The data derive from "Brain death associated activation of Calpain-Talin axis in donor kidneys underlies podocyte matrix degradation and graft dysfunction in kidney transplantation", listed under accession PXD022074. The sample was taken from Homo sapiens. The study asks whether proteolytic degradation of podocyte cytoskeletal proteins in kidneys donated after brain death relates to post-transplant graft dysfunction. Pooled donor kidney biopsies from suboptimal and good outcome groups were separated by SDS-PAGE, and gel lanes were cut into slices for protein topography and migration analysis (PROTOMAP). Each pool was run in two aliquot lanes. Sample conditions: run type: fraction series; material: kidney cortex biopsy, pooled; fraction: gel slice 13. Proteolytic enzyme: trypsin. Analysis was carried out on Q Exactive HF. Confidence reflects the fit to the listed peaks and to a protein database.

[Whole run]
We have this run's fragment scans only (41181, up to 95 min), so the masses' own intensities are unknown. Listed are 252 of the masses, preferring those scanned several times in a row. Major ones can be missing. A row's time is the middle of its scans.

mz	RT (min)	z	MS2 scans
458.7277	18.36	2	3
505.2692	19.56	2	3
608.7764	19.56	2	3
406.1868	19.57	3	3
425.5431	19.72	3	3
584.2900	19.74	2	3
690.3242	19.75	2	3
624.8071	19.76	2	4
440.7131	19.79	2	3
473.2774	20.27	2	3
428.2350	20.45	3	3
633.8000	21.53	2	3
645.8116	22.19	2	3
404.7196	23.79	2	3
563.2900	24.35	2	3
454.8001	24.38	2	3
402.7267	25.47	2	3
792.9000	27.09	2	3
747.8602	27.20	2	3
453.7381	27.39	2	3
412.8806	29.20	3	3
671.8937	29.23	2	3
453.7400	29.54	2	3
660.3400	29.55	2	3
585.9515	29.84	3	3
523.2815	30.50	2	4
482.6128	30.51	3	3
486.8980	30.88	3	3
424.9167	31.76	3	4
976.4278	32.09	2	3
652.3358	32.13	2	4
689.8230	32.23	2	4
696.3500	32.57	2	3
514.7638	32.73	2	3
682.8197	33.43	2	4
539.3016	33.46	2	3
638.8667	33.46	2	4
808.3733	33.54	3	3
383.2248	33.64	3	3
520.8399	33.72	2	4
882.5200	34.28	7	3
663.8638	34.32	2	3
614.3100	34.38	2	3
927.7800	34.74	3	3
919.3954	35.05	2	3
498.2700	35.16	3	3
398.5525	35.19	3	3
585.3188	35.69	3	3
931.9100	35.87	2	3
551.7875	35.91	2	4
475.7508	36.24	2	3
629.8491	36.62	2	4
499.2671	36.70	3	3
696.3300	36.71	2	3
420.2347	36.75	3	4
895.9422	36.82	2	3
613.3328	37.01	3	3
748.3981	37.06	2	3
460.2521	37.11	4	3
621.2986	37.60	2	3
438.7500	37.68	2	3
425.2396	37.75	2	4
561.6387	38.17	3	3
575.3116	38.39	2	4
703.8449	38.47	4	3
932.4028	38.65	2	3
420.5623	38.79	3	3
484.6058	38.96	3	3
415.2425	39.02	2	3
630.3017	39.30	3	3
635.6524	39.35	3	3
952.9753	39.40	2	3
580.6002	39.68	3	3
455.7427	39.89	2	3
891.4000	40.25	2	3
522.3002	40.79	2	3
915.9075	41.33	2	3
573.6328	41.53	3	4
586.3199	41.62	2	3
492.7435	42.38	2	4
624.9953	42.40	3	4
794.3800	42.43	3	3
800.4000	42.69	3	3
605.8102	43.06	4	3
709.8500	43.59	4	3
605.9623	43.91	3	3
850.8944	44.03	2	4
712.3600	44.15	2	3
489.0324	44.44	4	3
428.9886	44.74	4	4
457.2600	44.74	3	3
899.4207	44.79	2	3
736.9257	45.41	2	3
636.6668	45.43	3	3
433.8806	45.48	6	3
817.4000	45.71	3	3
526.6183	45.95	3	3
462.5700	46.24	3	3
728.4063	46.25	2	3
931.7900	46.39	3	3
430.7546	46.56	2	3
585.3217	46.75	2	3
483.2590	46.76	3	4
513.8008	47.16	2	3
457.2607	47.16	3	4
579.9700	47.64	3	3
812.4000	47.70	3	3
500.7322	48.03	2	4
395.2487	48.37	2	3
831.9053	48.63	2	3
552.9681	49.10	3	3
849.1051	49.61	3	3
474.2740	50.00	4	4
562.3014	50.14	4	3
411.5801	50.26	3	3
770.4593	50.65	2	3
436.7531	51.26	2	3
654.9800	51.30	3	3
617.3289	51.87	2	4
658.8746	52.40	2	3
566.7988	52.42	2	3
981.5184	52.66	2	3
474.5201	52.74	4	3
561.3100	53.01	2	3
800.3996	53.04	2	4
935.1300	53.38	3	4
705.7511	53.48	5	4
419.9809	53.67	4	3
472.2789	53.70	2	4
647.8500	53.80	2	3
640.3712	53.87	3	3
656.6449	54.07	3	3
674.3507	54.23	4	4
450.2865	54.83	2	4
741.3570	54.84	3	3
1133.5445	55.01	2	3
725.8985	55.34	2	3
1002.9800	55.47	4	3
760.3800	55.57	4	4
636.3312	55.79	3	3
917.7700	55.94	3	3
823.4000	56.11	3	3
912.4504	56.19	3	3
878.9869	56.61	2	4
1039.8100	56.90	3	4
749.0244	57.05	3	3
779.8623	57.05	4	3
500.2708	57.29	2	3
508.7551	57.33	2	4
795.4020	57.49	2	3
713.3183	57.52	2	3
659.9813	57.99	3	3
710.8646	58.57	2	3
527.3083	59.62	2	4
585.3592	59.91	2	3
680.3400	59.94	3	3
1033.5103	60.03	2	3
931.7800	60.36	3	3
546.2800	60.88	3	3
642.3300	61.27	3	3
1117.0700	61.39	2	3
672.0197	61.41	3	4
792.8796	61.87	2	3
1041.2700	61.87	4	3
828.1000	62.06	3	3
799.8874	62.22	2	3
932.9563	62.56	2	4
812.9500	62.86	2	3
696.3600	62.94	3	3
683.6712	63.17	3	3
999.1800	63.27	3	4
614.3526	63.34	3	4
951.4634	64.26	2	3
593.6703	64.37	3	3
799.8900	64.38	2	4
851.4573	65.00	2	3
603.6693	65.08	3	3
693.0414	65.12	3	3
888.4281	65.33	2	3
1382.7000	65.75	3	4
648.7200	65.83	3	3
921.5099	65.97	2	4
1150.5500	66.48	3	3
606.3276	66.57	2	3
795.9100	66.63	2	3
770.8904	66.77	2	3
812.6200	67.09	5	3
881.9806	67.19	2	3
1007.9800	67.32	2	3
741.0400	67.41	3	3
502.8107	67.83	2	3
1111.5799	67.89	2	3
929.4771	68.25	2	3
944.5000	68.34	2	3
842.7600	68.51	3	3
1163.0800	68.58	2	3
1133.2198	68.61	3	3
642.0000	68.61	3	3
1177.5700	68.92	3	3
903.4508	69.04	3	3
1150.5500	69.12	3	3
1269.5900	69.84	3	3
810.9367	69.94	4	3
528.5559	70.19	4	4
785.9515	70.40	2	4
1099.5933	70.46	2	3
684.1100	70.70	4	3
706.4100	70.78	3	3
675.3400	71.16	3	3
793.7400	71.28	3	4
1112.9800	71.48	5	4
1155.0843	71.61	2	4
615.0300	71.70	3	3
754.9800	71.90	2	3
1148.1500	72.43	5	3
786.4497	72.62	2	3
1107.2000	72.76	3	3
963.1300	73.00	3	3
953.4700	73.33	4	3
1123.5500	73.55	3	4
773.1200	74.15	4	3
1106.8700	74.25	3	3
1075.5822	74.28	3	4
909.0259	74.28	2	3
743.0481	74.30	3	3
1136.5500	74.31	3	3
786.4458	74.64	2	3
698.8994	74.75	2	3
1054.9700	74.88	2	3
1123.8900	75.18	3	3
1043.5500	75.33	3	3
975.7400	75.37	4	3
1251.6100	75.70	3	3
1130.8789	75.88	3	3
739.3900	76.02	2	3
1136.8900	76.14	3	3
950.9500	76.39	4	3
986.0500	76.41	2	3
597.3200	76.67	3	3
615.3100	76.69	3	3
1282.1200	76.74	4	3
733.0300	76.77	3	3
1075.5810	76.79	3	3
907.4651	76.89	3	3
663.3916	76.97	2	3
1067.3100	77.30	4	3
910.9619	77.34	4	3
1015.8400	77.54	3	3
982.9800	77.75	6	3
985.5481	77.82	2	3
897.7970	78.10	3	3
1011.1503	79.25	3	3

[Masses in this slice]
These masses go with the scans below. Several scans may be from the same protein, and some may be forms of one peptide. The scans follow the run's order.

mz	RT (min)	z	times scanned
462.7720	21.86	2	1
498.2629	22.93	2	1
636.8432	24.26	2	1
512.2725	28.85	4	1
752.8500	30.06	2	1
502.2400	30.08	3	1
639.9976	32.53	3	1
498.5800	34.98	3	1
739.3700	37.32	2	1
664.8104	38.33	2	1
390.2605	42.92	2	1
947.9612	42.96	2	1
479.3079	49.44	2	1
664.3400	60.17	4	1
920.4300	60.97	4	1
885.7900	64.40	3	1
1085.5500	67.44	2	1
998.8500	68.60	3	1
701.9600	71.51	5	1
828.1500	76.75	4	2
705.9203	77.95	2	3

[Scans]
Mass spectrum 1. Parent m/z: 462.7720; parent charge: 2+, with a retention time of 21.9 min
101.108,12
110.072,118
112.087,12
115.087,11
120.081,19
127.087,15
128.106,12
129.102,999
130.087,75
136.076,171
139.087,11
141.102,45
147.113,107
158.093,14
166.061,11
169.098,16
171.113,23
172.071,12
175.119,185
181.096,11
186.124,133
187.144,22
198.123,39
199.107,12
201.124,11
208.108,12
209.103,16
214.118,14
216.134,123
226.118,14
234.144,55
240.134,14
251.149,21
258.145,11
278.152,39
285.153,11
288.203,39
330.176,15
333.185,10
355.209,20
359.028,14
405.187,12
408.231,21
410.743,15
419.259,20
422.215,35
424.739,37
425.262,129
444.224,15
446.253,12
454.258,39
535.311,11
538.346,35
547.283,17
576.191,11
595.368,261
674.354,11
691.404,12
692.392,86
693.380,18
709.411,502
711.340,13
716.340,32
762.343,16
Peak annotations: 175.119: y1+; 288.203: y2+; 425.262: y3+; 538.346: y4+; 595.368: y5+; 709.411: y6+; 355.209: y6++; 419.259: y7++; 216.134: b2+; 330.176: b3+; 158.093: y1-NH3+; 408.231: y3-NH3+; 410.743: y7-NH3++; 198.123: b2-H2O+; 199.107: b2-NH3+; 454.258: prec-NH3++; 171.113: internal-GI; 172.071: internal-NG; 251.149: internal-IH; 285.153: internal-NGI; 422.215: internal-NGIH; 101.108: Imm-K; 110.072: Imm-H; 112.087: Imm-R-NH3
Top candidate: SKNGIHLR
Reliability: 99%
Other contenders: none found
Protein: Cytochrome P450 4A11 (CYP4A11, Q02928) (or a close relative)

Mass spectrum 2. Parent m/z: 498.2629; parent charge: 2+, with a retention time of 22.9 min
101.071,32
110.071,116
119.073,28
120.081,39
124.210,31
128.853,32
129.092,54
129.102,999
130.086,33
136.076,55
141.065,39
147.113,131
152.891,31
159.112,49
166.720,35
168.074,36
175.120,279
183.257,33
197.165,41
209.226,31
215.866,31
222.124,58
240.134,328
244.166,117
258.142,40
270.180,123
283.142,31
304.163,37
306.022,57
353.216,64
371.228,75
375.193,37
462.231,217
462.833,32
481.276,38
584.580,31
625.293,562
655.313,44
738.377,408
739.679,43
Peak annotations: 175.120: y1+; 304.163: y2+; 375.193: y3+; 462.231: y4+; 625.293: y5+; 738.377: y6+; 258.142: b2+; 371.228: b3+; 240.134: b2-H2O+; 353.216: b3-H2O+; 136.076: Imm-Y
Top candidate: EKIYSAER
Reliability: 99%
Other contenders: none found
Protein: Thioredoxin reductase 1, cytoplasmic (TXNRD1, Q16881)

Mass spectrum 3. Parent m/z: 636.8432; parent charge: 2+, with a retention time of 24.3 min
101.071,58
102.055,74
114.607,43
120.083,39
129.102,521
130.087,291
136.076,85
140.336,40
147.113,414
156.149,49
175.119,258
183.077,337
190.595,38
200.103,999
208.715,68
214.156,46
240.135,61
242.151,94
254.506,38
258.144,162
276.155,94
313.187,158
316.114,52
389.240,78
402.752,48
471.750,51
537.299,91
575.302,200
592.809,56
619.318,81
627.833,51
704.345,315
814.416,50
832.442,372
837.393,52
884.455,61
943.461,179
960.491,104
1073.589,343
Peak annotations: 147.113: y1+; 276.155: y2+; 389.240: y3+; 575.302: y5+; 704.345: y6+; 832.442: y7+; 960.491: y8+; 1073.589: y9+; 537.299: y9++; 200.103: b2+; 313.187: b3+; 884.455: b8+; 129.102: y1-H2O+; 130.087: y1-NH3+; 258.144: y2-H2O+; 943.461: y8-NH3+; 471.750: y8-H2O++; 592.809: y10-NH3++; 183.077: b2-NH3+; 627.833: prec-H2O++; 214.156: internal-QL-CO; 242.151: internal-QL; 316.114: internal-EGE; 101.071: Imm-Q; 102.055: Imm-E
Top candidate: AQLQKEGELEK
Reliability: 99%
Other contenders: none found
Protein: Cytochrome P450 4A11 (CYP4A11, Q02928) (or a close relative)

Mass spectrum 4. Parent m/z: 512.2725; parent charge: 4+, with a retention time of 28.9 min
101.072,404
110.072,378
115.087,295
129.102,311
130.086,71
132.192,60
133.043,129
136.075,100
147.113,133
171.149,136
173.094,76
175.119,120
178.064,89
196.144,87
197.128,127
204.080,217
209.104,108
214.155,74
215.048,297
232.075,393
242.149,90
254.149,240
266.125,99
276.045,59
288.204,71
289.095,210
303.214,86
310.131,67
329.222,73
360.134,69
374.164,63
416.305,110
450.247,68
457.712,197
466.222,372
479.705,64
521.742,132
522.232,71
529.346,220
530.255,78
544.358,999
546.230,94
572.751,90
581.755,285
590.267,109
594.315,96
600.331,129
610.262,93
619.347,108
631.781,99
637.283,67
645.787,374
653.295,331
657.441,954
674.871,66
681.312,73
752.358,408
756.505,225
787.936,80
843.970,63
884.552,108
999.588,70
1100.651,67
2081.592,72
Peak annotations: 147.113: y1+; 303.214: y2+; 416.305: y3+; 544.358: y4+; 657.441: y5+; 329.222: y5++; 756.505: y6+; 884.552: y7+; 999.588: y8+; 1100.651: y9+; 619.347: y10++; 843.970: y14++; 232.075: b2+; 360.134: b3+; 681.312: b6+; 581.755: b10++; 645.787: b11++; 129.102: y1-H2O+; 130.086: y1-NH3+; 674.871: y11-NH3++; 572.751: b10-H2O++; 637.283: b11-NH3++; 204.080: a2+; 209.104: internal-AH; 214.155: internal-QL-CO; 242.149: internal-QL; 266.125: internal-HQ; 289.095: internal-C(cam)Q; 450.247: internal-QLAH; 101.072: Imm-Q; 110.072: Imm-H; 133.043: Imm-C(cam)
Top candidate: AC(cam)QLAHQHTDQVIQLRK
Reliability: 99%
Other contenders: none found
Protein: Cytochrome P450 4A11 (CYP4A11, Q02928) (or a close relative)

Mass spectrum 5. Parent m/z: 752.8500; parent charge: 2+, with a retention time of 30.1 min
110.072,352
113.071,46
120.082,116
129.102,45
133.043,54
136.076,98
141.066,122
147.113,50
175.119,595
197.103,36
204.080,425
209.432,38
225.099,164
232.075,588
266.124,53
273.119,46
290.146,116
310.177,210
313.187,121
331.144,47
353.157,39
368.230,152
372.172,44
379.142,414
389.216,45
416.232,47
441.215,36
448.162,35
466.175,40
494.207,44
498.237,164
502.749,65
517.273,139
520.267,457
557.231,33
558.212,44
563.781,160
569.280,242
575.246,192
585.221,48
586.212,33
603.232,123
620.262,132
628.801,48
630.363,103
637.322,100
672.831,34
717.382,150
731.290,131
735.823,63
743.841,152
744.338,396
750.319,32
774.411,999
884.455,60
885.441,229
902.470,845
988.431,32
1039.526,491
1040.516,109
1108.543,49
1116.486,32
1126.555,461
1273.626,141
Peak annotations: 175.119: y1+; 290.146: y2+; 389.216: y3+; 517.273: y4+; 630.363: y5+; 717.382: y6+; 774.411: y7+; 902.470: y8+; 1039.526: y9+; 520.267: y9++; 1126.555: y10+; 563.781: y10++; 1273.626: y11+; 637.322: y11++; 672.831: y12++; 232.075: b2+; 379.142: b3+; 466.175: b4+; 603.232: b5+; 731.290: b6+; 988.431: b9+; 1116.486: b10+; 273.119: y2-NH3+; 884.455: y8-H2O+; 885.441: y8-NH3+; 1108.543: y10-H2O+; 628.801: y11-NH3++; 448.162: b4-H2O+; 585.221: b5-H2O+; 133.043: a1+; 204.080: a2+; 743.841: prec-H2O++; 744.338: prec-NH3++; 197.103: internal-SH-CO; 225.099: internal-SH; 266.124: internal-HQ; 353.157: internal-SHQ; 110.072: Imm-H; 120.082: Imm-F
Top candidate: C(cam)AFSHQGSIQVDR
Reliability: 99%
Other contenders: none found
Protein: Cytochrome P450 4A11 (CYP4A11, Q02928)

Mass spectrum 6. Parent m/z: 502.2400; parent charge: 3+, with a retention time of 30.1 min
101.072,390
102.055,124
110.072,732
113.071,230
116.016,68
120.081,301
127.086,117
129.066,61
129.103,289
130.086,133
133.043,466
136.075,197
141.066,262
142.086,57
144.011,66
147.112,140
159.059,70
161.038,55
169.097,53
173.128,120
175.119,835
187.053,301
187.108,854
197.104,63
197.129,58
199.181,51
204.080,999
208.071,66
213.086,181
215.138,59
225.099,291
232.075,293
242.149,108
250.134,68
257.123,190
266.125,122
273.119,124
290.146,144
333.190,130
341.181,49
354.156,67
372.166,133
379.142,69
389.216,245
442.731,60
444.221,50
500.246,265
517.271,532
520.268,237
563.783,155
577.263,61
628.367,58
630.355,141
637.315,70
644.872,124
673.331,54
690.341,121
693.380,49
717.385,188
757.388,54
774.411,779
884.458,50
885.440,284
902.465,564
The same neutral mass as scan 5, in a different charge state and at about the same time. Recurring here: that scan's y4+, y5+, y6+, y7+, y8+, y9++, y10++ and y11++.
Peak annotations: 175.119: y1+; 290.146: y2+; 389.216: y3+; 517.271: y4+; 630.355: y5+; 717.385: y6+; 774.411: y7+; 902.465: y8+; 520.268: y9++; 563.783: y10++; 637.315: y11++; 232.075: b2+; 379.142: b3+; 273.119: y2-NH3+; 500.246: y4-NH3+; 250.134: y4-H2O++; 757.388: y7-NH3+; 884.458: y8-H2O+; 885.440: y8-NH3+; 442.731: y8-H2O++; 133.043: a1+; 204.080: a2+; 197.104: internal-SH-CO; 225.099: internal-SH; 242.149: internal-IQ; 266.125: internal-HQ; 354.156: internal-FSH-H2O; 372.166: internal-FSH; 101.072: Imm-Q; 110.072: Imm-H; 120.081: Imm-F
Top candidate: C(cam)AFSHQGSIQVDR
Reliability: 90%
Other contenders: none found
Protein: Cytochrome P450 4A11 (CYP4A11, Q02928)

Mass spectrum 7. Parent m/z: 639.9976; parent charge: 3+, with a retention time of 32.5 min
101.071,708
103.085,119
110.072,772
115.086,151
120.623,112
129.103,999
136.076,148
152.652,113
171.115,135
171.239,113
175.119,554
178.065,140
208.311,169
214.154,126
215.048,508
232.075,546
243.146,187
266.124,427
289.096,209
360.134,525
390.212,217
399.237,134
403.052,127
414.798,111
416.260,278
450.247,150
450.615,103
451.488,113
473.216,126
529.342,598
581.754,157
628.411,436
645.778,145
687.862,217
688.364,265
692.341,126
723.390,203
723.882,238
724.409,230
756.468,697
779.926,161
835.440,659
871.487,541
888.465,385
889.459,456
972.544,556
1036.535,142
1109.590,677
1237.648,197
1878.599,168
Against scan 4, this peptide measures about 128.09 Da lighter. Recurring here: scan 4's b2+, b3+, b10++ and b11++. Shifted by that mass: that scan's y2+ to 175.119 (y1+ here), y4+ to 416.260 (y3+ here), y5+ to 529.342 (y4+ here), y6+ to 628.411 (y5+ here), y7+ to 756.468 (y6+ here).
Peak annotations: 175.119: y1+; 416.260: y3+; 529.342: y4+; 628.411: y5+; 756.468: y6+; 871.487: y7+; 972.544: y8+; 1109.590: y9+; 1237.648: y10+; 687.862: y11++; 723.390: y12++; 779.926: y13++; 232.075: b2+; 360.134: b3+; 473.216: b4+; 581.754: b10++; 645.778: b11++; 399.237: y3-NH3+; 835.440: y14-NH3++; 266.124: internal-HQ; 289.096: internal-C(cam)Q; 450.247: internal-QLAH; 101.071: Imm-Q; 110.072: Imm-H; 688.364: y11++ isotope
Top candidate: AC(cam)QLAHQHTDQVIQLR
Reliability: 99%
Other contenders: none found
Protein: Cytochrome P450 4A11 (CYP4A11, Q02928) (or a close relative)

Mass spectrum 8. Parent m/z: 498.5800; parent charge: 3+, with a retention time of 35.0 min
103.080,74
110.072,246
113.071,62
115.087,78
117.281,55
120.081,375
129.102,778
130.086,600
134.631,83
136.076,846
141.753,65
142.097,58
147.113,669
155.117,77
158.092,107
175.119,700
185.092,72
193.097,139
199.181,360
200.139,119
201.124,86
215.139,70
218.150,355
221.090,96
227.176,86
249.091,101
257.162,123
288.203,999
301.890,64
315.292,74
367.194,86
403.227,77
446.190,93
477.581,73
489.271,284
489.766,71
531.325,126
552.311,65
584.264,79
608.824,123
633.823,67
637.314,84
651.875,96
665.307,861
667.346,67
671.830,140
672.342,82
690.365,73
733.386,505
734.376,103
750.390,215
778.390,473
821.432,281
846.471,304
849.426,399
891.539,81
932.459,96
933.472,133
Peak annotations: 175.119: y1+; 288.203: y2+; 403.227: y3+; 531.325: y4+; 733.386: y6+; 367.194: y6++; 846.471: y7+; 552.311: y10++; 158.092: y1-NH3+; 257.162: y4-H2O++; 584.264: b6-CH4SO+; 249.091: a2+; 446.190: internal-SDKD
Top candidate: M(ox)ENGSILSDKDLR
Reliability: 99%
Other contenders: none found
Protein: Cytochrome P450 4A11 (CYP4A11, Q02928) (or a close relative)

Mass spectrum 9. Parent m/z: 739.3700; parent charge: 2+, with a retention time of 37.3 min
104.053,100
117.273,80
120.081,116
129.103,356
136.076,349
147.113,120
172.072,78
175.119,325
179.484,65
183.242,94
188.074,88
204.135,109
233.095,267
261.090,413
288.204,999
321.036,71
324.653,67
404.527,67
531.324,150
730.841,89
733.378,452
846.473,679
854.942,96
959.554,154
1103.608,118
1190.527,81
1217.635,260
Against scan 8, this peptide measures about 15.99 Da lighter. The peaks in common include that scan's y1+, y2+, y4+, y6+ and y7+.
Peak annotations: 175.119: y1+; 288.204: y2+; 531.324: y4+; 733.378: y6+; 846.473: y7+; 959.554: y8+; 1103.608: y10+; 1217.635: y11+; 261.090: b2+; 1190.527: b11+; 233.095: a2+; 172.072: internal-NG; 104.053: Imm-M
Top candidate: MENGSILSDKDLR
Reliability: 99%
Other contenders: none found
Protein: Cytochrome P450 4A11 (CYP4A11, Q02928) (or a close relative)

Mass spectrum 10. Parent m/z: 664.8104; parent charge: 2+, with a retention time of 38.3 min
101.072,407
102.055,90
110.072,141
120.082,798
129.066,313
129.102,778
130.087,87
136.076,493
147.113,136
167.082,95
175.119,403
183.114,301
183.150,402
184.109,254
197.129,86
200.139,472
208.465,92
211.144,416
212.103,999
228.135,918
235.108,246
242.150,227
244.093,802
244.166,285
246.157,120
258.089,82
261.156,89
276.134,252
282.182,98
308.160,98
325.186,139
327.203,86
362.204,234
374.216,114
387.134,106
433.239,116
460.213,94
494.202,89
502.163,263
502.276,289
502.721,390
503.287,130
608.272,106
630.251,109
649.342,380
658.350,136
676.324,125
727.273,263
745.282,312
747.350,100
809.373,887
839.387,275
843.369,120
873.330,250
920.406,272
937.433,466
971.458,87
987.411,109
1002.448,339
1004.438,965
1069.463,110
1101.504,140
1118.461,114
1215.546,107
Peak annotations: 503.287: y4+; 747.350: y6+; 1004.438: y8+; 502.721: y8++; 1118.461: y9+; 1215.546: y10+; 608.272: y10++; 211.144: b2+; 325.186: b3+; 1069.463: b9+; 242.150: y2-H2O+; 987.411: y8-NH3+; 494.202: y8-NH3++; 308.160: b3-NH3+; 183.150: a2+; 101.072: Imm-Q; 102.055: Imm-E
Top candidate: LPNPC(cam)EDKDQL
Reliability: 99%
Other contenders: none found
Protein: Cytochrome P450 4A11 (CYP4A11, Q02928) (or a close relative)
Looks chimeric with: INVYYNEATGGK (2+), giving 147.113: y1+; 228.135: b2+; 261.156: y3+; 327.203: b3+; 362.204: y4+; 433.239: y5+; 676.324: y7+; 839.387: y8+; 1002.448: y9+

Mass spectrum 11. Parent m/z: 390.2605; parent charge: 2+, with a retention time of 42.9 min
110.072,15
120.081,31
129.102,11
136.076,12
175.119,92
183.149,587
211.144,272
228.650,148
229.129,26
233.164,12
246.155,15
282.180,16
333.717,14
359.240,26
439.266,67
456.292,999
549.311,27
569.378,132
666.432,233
Peak annotations: 175.119: y1+; 246.155: y2+; 359.240: y3+; 456.292: y4+; 228.650: y4++; 569.378: y5+; 666.432: y6+; 333.717: y6++; 211.144: b2+; 229.129: y2-NH3+; 439.266: y4-NH3+; 183.149: a2+; 282.180: internal-PIA
Top candidate: IPIPIAR
Reliability: 99%
Other contenders: none found
Protein: Cytochrome P450 4A11 (CYP4A11, Q02928) (or a close relative)

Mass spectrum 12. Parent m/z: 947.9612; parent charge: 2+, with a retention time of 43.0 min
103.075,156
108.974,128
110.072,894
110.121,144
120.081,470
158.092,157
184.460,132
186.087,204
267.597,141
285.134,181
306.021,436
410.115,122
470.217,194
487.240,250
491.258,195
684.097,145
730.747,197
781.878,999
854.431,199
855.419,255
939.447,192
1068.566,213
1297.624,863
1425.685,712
Peak annotations: 491.258: y5+; 854.431: y8+; 1068.566: y10+; 1297.624: y12+; 1425.685: y13+; 781.878: y14++; 855.419: y15++; 186.087: b2+; 470.217: b4+; 158.092: a2+; 939.447: prec-NH3++; 285.134: internal-FH; 110.072: Imm-H; 120.081: Imm-F
Top candidate: NAFHQNDTIYSLTSAGR
Reliability: 90%
Other contenders: none found
Protein: Cytochrome P450 4A11 (CYP4A11, Q02928)

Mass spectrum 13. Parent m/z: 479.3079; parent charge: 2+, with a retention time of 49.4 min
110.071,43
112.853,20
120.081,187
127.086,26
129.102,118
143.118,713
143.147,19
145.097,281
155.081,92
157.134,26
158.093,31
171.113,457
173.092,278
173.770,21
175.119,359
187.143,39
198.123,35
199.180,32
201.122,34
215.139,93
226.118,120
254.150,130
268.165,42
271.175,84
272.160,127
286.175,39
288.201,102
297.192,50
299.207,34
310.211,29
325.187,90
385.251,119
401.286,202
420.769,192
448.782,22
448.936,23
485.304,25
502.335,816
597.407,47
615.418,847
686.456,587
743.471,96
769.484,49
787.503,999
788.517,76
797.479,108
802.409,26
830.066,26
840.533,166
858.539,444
Peak annotations: 175.119: y1+; 288.201: y2+; 401.286: y3+; 502.335: y4+; 615.418: y5+; 686.456: y6+; 787.503: y7+; 858.539: y8+; 171.113: b2+; 272.160: b3+; 158.093: y1-NH3+; 271.175: y2-NH3+; 485.304: y4-NH3+; 597.407: y5-H2O+; 299.207: y5-H2O++; 385.251: y7-H2O++; 840.533: y8-H2O+; 420.769: y8-H2O++; 254.150: b3-H2O+; 325.187: b4-H2O+; 143.118: a2+; 145.097: internal-AT-CO; 155.081: internal-AT-H2O; 173.092: internal-AT; 187.143: internal-LT-CO; 215.139: internal-LT; 268.165: internal-TAL-H2O; 286.175: internal-TAL
Top candidate: VATALTLLR
Reliability: 99%
Other contenders: none found
Protein: Cytochrome P450 4A11 (CYP4A11, Q02928)

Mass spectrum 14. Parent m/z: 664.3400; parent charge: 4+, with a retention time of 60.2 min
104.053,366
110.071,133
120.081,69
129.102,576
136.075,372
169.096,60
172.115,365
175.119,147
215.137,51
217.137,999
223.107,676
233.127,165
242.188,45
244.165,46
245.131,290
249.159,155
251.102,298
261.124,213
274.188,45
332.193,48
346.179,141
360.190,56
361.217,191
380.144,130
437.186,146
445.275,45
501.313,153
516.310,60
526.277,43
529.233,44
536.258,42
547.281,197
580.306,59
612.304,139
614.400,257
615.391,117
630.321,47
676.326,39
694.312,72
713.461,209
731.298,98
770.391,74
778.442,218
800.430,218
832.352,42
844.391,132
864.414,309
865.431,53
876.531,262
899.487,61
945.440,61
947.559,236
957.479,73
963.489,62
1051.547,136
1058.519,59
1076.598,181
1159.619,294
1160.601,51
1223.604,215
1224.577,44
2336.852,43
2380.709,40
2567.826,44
Peak annotations: 175.119: y1+; 274.188: y2+; 361.217: y3+; 547.281: y5+; 694.312: y6+; 864.414: y8+; 963.489: y9+; 1223.604: y11+; 612.304: y11++; 245.131: b2+; 346.179: b3+; 630.321: y6-CH4SO+; 899.487: y9-CH4SO+; 580.306: y11-CH4SO++; 217.137: a2+; 360.190: internal-PYV; 104.053: Imm-M; 110.071: Imm-H; 120.081: Imm-F; 136.075: Imm-Y
Top candidate: MLTPAFHYDILKPYVGLM(ox)ADSVR via the M+1 peak
Reliability: 90%
Other contenders: none found
Protein: Cytochrome P450 4A11 (CYP4A11, Q02928)

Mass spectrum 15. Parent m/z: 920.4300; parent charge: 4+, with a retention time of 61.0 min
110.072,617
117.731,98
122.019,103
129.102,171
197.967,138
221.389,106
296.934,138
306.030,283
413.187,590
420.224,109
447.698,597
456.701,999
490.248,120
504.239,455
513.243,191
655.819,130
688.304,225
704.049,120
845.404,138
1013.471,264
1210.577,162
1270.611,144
Peak annotations: 420.224: y3+; 1013.471: y8+; 688.304: b5+; 413.187: b6++; 456.701: b7++; 513.243: b8++; 655.819: b11++; 129.102: y1-H2O+; 447.698: b7-H2O++; 504.239: b8-H2O++; 110.072: Imm-H
Top candidate: C(cam)REEIHSLLGDGASITWNHLDQMPYTTMC(cam)IK via the M+2 peak
Reliability: 40%
Other contenders: C(cam)REEIHSLLGDGASITWN(deam)HLDQMPYTTMC(cam)IK via the M+1 peak - 15%
Protein: Cytochrome P450 4A11 (CYP4A11, Q02928), if the peptide is right

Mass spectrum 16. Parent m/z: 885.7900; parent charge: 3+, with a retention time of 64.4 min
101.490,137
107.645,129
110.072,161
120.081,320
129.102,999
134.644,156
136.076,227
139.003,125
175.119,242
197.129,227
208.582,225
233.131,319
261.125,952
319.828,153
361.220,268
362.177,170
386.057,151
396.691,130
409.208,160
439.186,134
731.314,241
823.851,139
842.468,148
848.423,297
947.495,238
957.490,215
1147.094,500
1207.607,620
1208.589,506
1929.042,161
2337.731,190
Peak annotations: 175.119: y1+; 361.220: y3+; 848.423: y8+; 947.495: y9+; 1207.607: y11+; 261.125: b2+; 362.177: b3+; 1147.094: b20++; 197.129: b2-CH4SO+; 233.131: a2+; 731.314: internal-PAFHYD; 110.072: Imm-H; 120.081: Imm-F; 136.076: Imm-Y
Top candidate: M(ox)LTPAFHYDILKPYVGLMADSVR via the M+2 peak
Reliability: 90%
Other contenders: none found
Protein: Cytochrome P450 4A11 (CYP4A11, Q02928)

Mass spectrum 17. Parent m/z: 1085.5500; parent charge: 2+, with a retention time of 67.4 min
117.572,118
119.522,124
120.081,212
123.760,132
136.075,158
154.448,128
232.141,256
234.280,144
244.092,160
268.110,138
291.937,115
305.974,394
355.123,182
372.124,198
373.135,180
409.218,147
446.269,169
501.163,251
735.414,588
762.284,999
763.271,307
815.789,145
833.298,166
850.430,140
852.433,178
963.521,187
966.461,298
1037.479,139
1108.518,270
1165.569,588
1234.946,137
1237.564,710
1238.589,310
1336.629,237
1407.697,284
Peak annotations: 409.218: y3+; 735.414: y6+; 850.430: y7+; 963.521: y8+; 1165.569: y10+; 120.081: Imm-F; 136.075: Imm-Y
Top candidate: NSQSYIQAISDLN(deam)NLVFSR
Reliability: 80%
Other contenders: none found
Protein: Cytochrome P450 4A11 (CYP4A11, Q02928), if the peptide is right

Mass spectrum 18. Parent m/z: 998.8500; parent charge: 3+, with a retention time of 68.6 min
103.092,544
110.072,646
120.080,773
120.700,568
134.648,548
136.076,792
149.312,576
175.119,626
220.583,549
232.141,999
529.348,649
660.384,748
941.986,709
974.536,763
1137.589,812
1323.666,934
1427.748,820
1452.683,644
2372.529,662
Peak annotations: 175.119: y1+; 232.141: y2+; 529.348: y5+; 660.384: y6+; 974.536: y9+; 1137.589: y10+; 1323.666: y12+; 1427.748: b13+; 136.076: Imm-Y
Top candidate: LRVVAQSTNSEEIIEGEYNTVMLAIGR via the M+2 peak
Reliability: 90%
Other contenders: none found
Protein: Thioredoxin reductase 1, cytoplasmic (TXNRD1, Q16881)

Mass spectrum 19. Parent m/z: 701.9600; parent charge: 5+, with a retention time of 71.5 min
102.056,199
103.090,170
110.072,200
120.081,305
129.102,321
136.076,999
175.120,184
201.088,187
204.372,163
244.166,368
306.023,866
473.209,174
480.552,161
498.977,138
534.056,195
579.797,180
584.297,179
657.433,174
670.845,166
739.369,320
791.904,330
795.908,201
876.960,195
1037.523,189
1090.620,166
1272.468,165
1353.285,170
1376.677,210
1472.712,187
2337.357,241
Peak annotations: 244.166: y2+; 1376.677: y11+; 739.369: y12++; 795.908: y13++; 670.845: b13++; 791.904: b15++; 876.960: b17++; 129.102: y1-H2O+; 579.797: y9-H2O++; 201.088: internal-AE; 102.056: Imm-E; 110.072: Imm-H; 120.081: Imm-F; 136.076: Imm-Y
Top candidate: TAHKN(deam)GSTLKETAIELGYLTAEQFDEWVKPK
Reliability: 50%
Other contenders: none found
Protein: Fumarate hydratase, mitochondrial (FH, P07954), if the peptide is right

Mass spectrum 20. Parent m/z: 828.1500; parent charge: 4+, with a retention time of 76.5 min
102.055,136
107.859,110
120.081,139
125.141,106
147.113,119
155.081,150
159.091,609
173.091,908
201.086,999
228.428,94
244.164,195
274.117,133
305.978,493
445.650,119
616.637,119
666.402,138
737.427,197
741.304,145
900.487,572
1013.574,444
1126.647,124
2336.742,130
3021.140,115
Peak annotations: 147.113: y1+; 244.164: y2+; 666.402: y6+; 737.427: y7+; 900.487: y8+; 1013.574: y9+; 1126.647: y10+; 201.086: b2+; 173.091: a2+; 274.117: internal-SW; 102.055: Imm-E; 120.081: Imm-F; 159.091: Imm-W
Top candidate: AEVDTFMFEGHDTTASGISWILYALATHPK via the M+1 peak
Reliability: 90%
Other contenders: none found
Protein: Cytochrome P450 4A11 (CYP4A11, Q02928) (or a close relative)

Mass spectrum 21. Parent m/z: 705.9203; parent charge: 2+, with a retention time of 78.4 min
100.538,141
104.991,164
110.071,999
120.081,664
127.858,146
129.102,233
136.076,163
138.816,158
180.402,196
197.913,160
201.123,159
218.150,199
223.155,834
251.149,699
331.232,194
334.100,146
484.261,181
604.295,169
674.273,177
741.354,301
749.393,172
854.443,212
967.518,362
Peak annotations: 218.150: y2+; 331.232: y3+; 251.149: b2+; 741.354: b6+; 854.443: b7+; 967.518: b8+; 484.261: b8++; 129.102: y1-H2O+; 201.123: y2-NH3+; 223.155: a2+; 110.071: Imm-H; 120.081: Imm-F
Top candidate: HLDFLDILLLAK
Reliability: 99%
Other contenders: none found
Protein: Cytochrome P450 4A11 (CYP4A11, Q02928) (or a close relative)

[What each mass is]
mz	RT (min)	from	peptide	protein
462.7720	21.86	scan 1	SKNGIHLR	CYP4A11 (or a close relative)
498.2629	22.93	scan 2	EKIYSAER	TXNRD1
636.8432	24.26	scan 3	AQLQKEGELEK	CYP4A11 (or a close relative)
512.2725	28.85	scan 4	AC(cam)QLAHQHTDQVIQLRK	CYP4A11 (or a close relative)
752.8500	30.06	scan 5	C(cam)AFSHQGSIQVDR	CYP4A11
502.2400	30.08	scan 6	C(cam)AFSHQGSIQVDR	CYP4A11
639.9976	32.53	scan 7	AC(cam)QLAHQHTDQVIQLR	CYP4A11 (or a close relative)
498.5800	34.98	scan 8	M(ox)ENGSILSDKDLR	CYP4A11 (or a close relative)
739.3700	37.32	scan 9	MENGSILSDKDLR	CYP4A11 (or a close relative)
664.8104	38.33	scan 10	LPNPC(cam)EDKDQL	CYP4A11 (or a close relative)
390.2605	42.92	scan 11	IPIPIAR	CYP4A11 (or a close relative)
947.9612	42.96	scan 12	NAFHQNDTIYSLTSAGR	CYP4A11
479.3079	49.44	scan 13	VATALTLLR	CYP4A11
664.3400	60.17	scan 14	MLTPAFHYDILKPYVGLM(ox)ADSVR via the M+1 peak	CYP4A11
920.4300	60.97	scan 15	C(cam)REEIHSLLGDGASITWNHLDQMPYTTMC(cam)IK via the M+2 peak (only a guess)	CYP4A11, if the peptide is right
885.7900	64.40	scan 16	M(ox)LTPAFHYDILKPYVGLMADSVR via the M+2 peak	CYP4A11
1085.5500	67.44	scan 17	NSQSYIQAISDLN(deam)NLVFSR (uncertain)	CYP4A11, if the peptide is right
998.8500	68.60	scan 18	LRVVAQSTNSEEIIEGEYNTVMLAIGR via the M+2 peak	TXNRD1
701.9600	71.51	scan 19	TAHKN(deam)GSTLKETAIELGYLTAEQFDEWVKPK (only a guess)	FH, if the peptide is right
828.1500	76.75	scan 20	AEVDTFMFEGHDTTASGISWILYALATHPK via the M+1 peak	CYP4A11 (or a close relative)
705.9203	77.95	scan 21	HLDFLDILLLAK	CYP4A11 (or a close relative)

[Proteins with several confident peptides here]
- Scans 1, 3, 4, 5, 6, 7, 8, 9, 10, 11, 12, 13, 14, 16, 20 and 21: 13 peptides of Cytochrome P450 4A11 (CYP4A11, Q02928). These scans cover residues 145-167, 200-212, 234-250, 255-282, 288-342, 469-477, 487-493, 498-505 and 509-519 of its 519 residues. 9 of the peptides could also come from a close relative. Scans 15 and 17 may belong here too.
- Scans 2 and 18: 2 peptides of Thioredoxin reductase 1, cytoplasmic (TXNRD1, Q16881). These scans cover residues 299-306 and 417-443 of its 649 residues.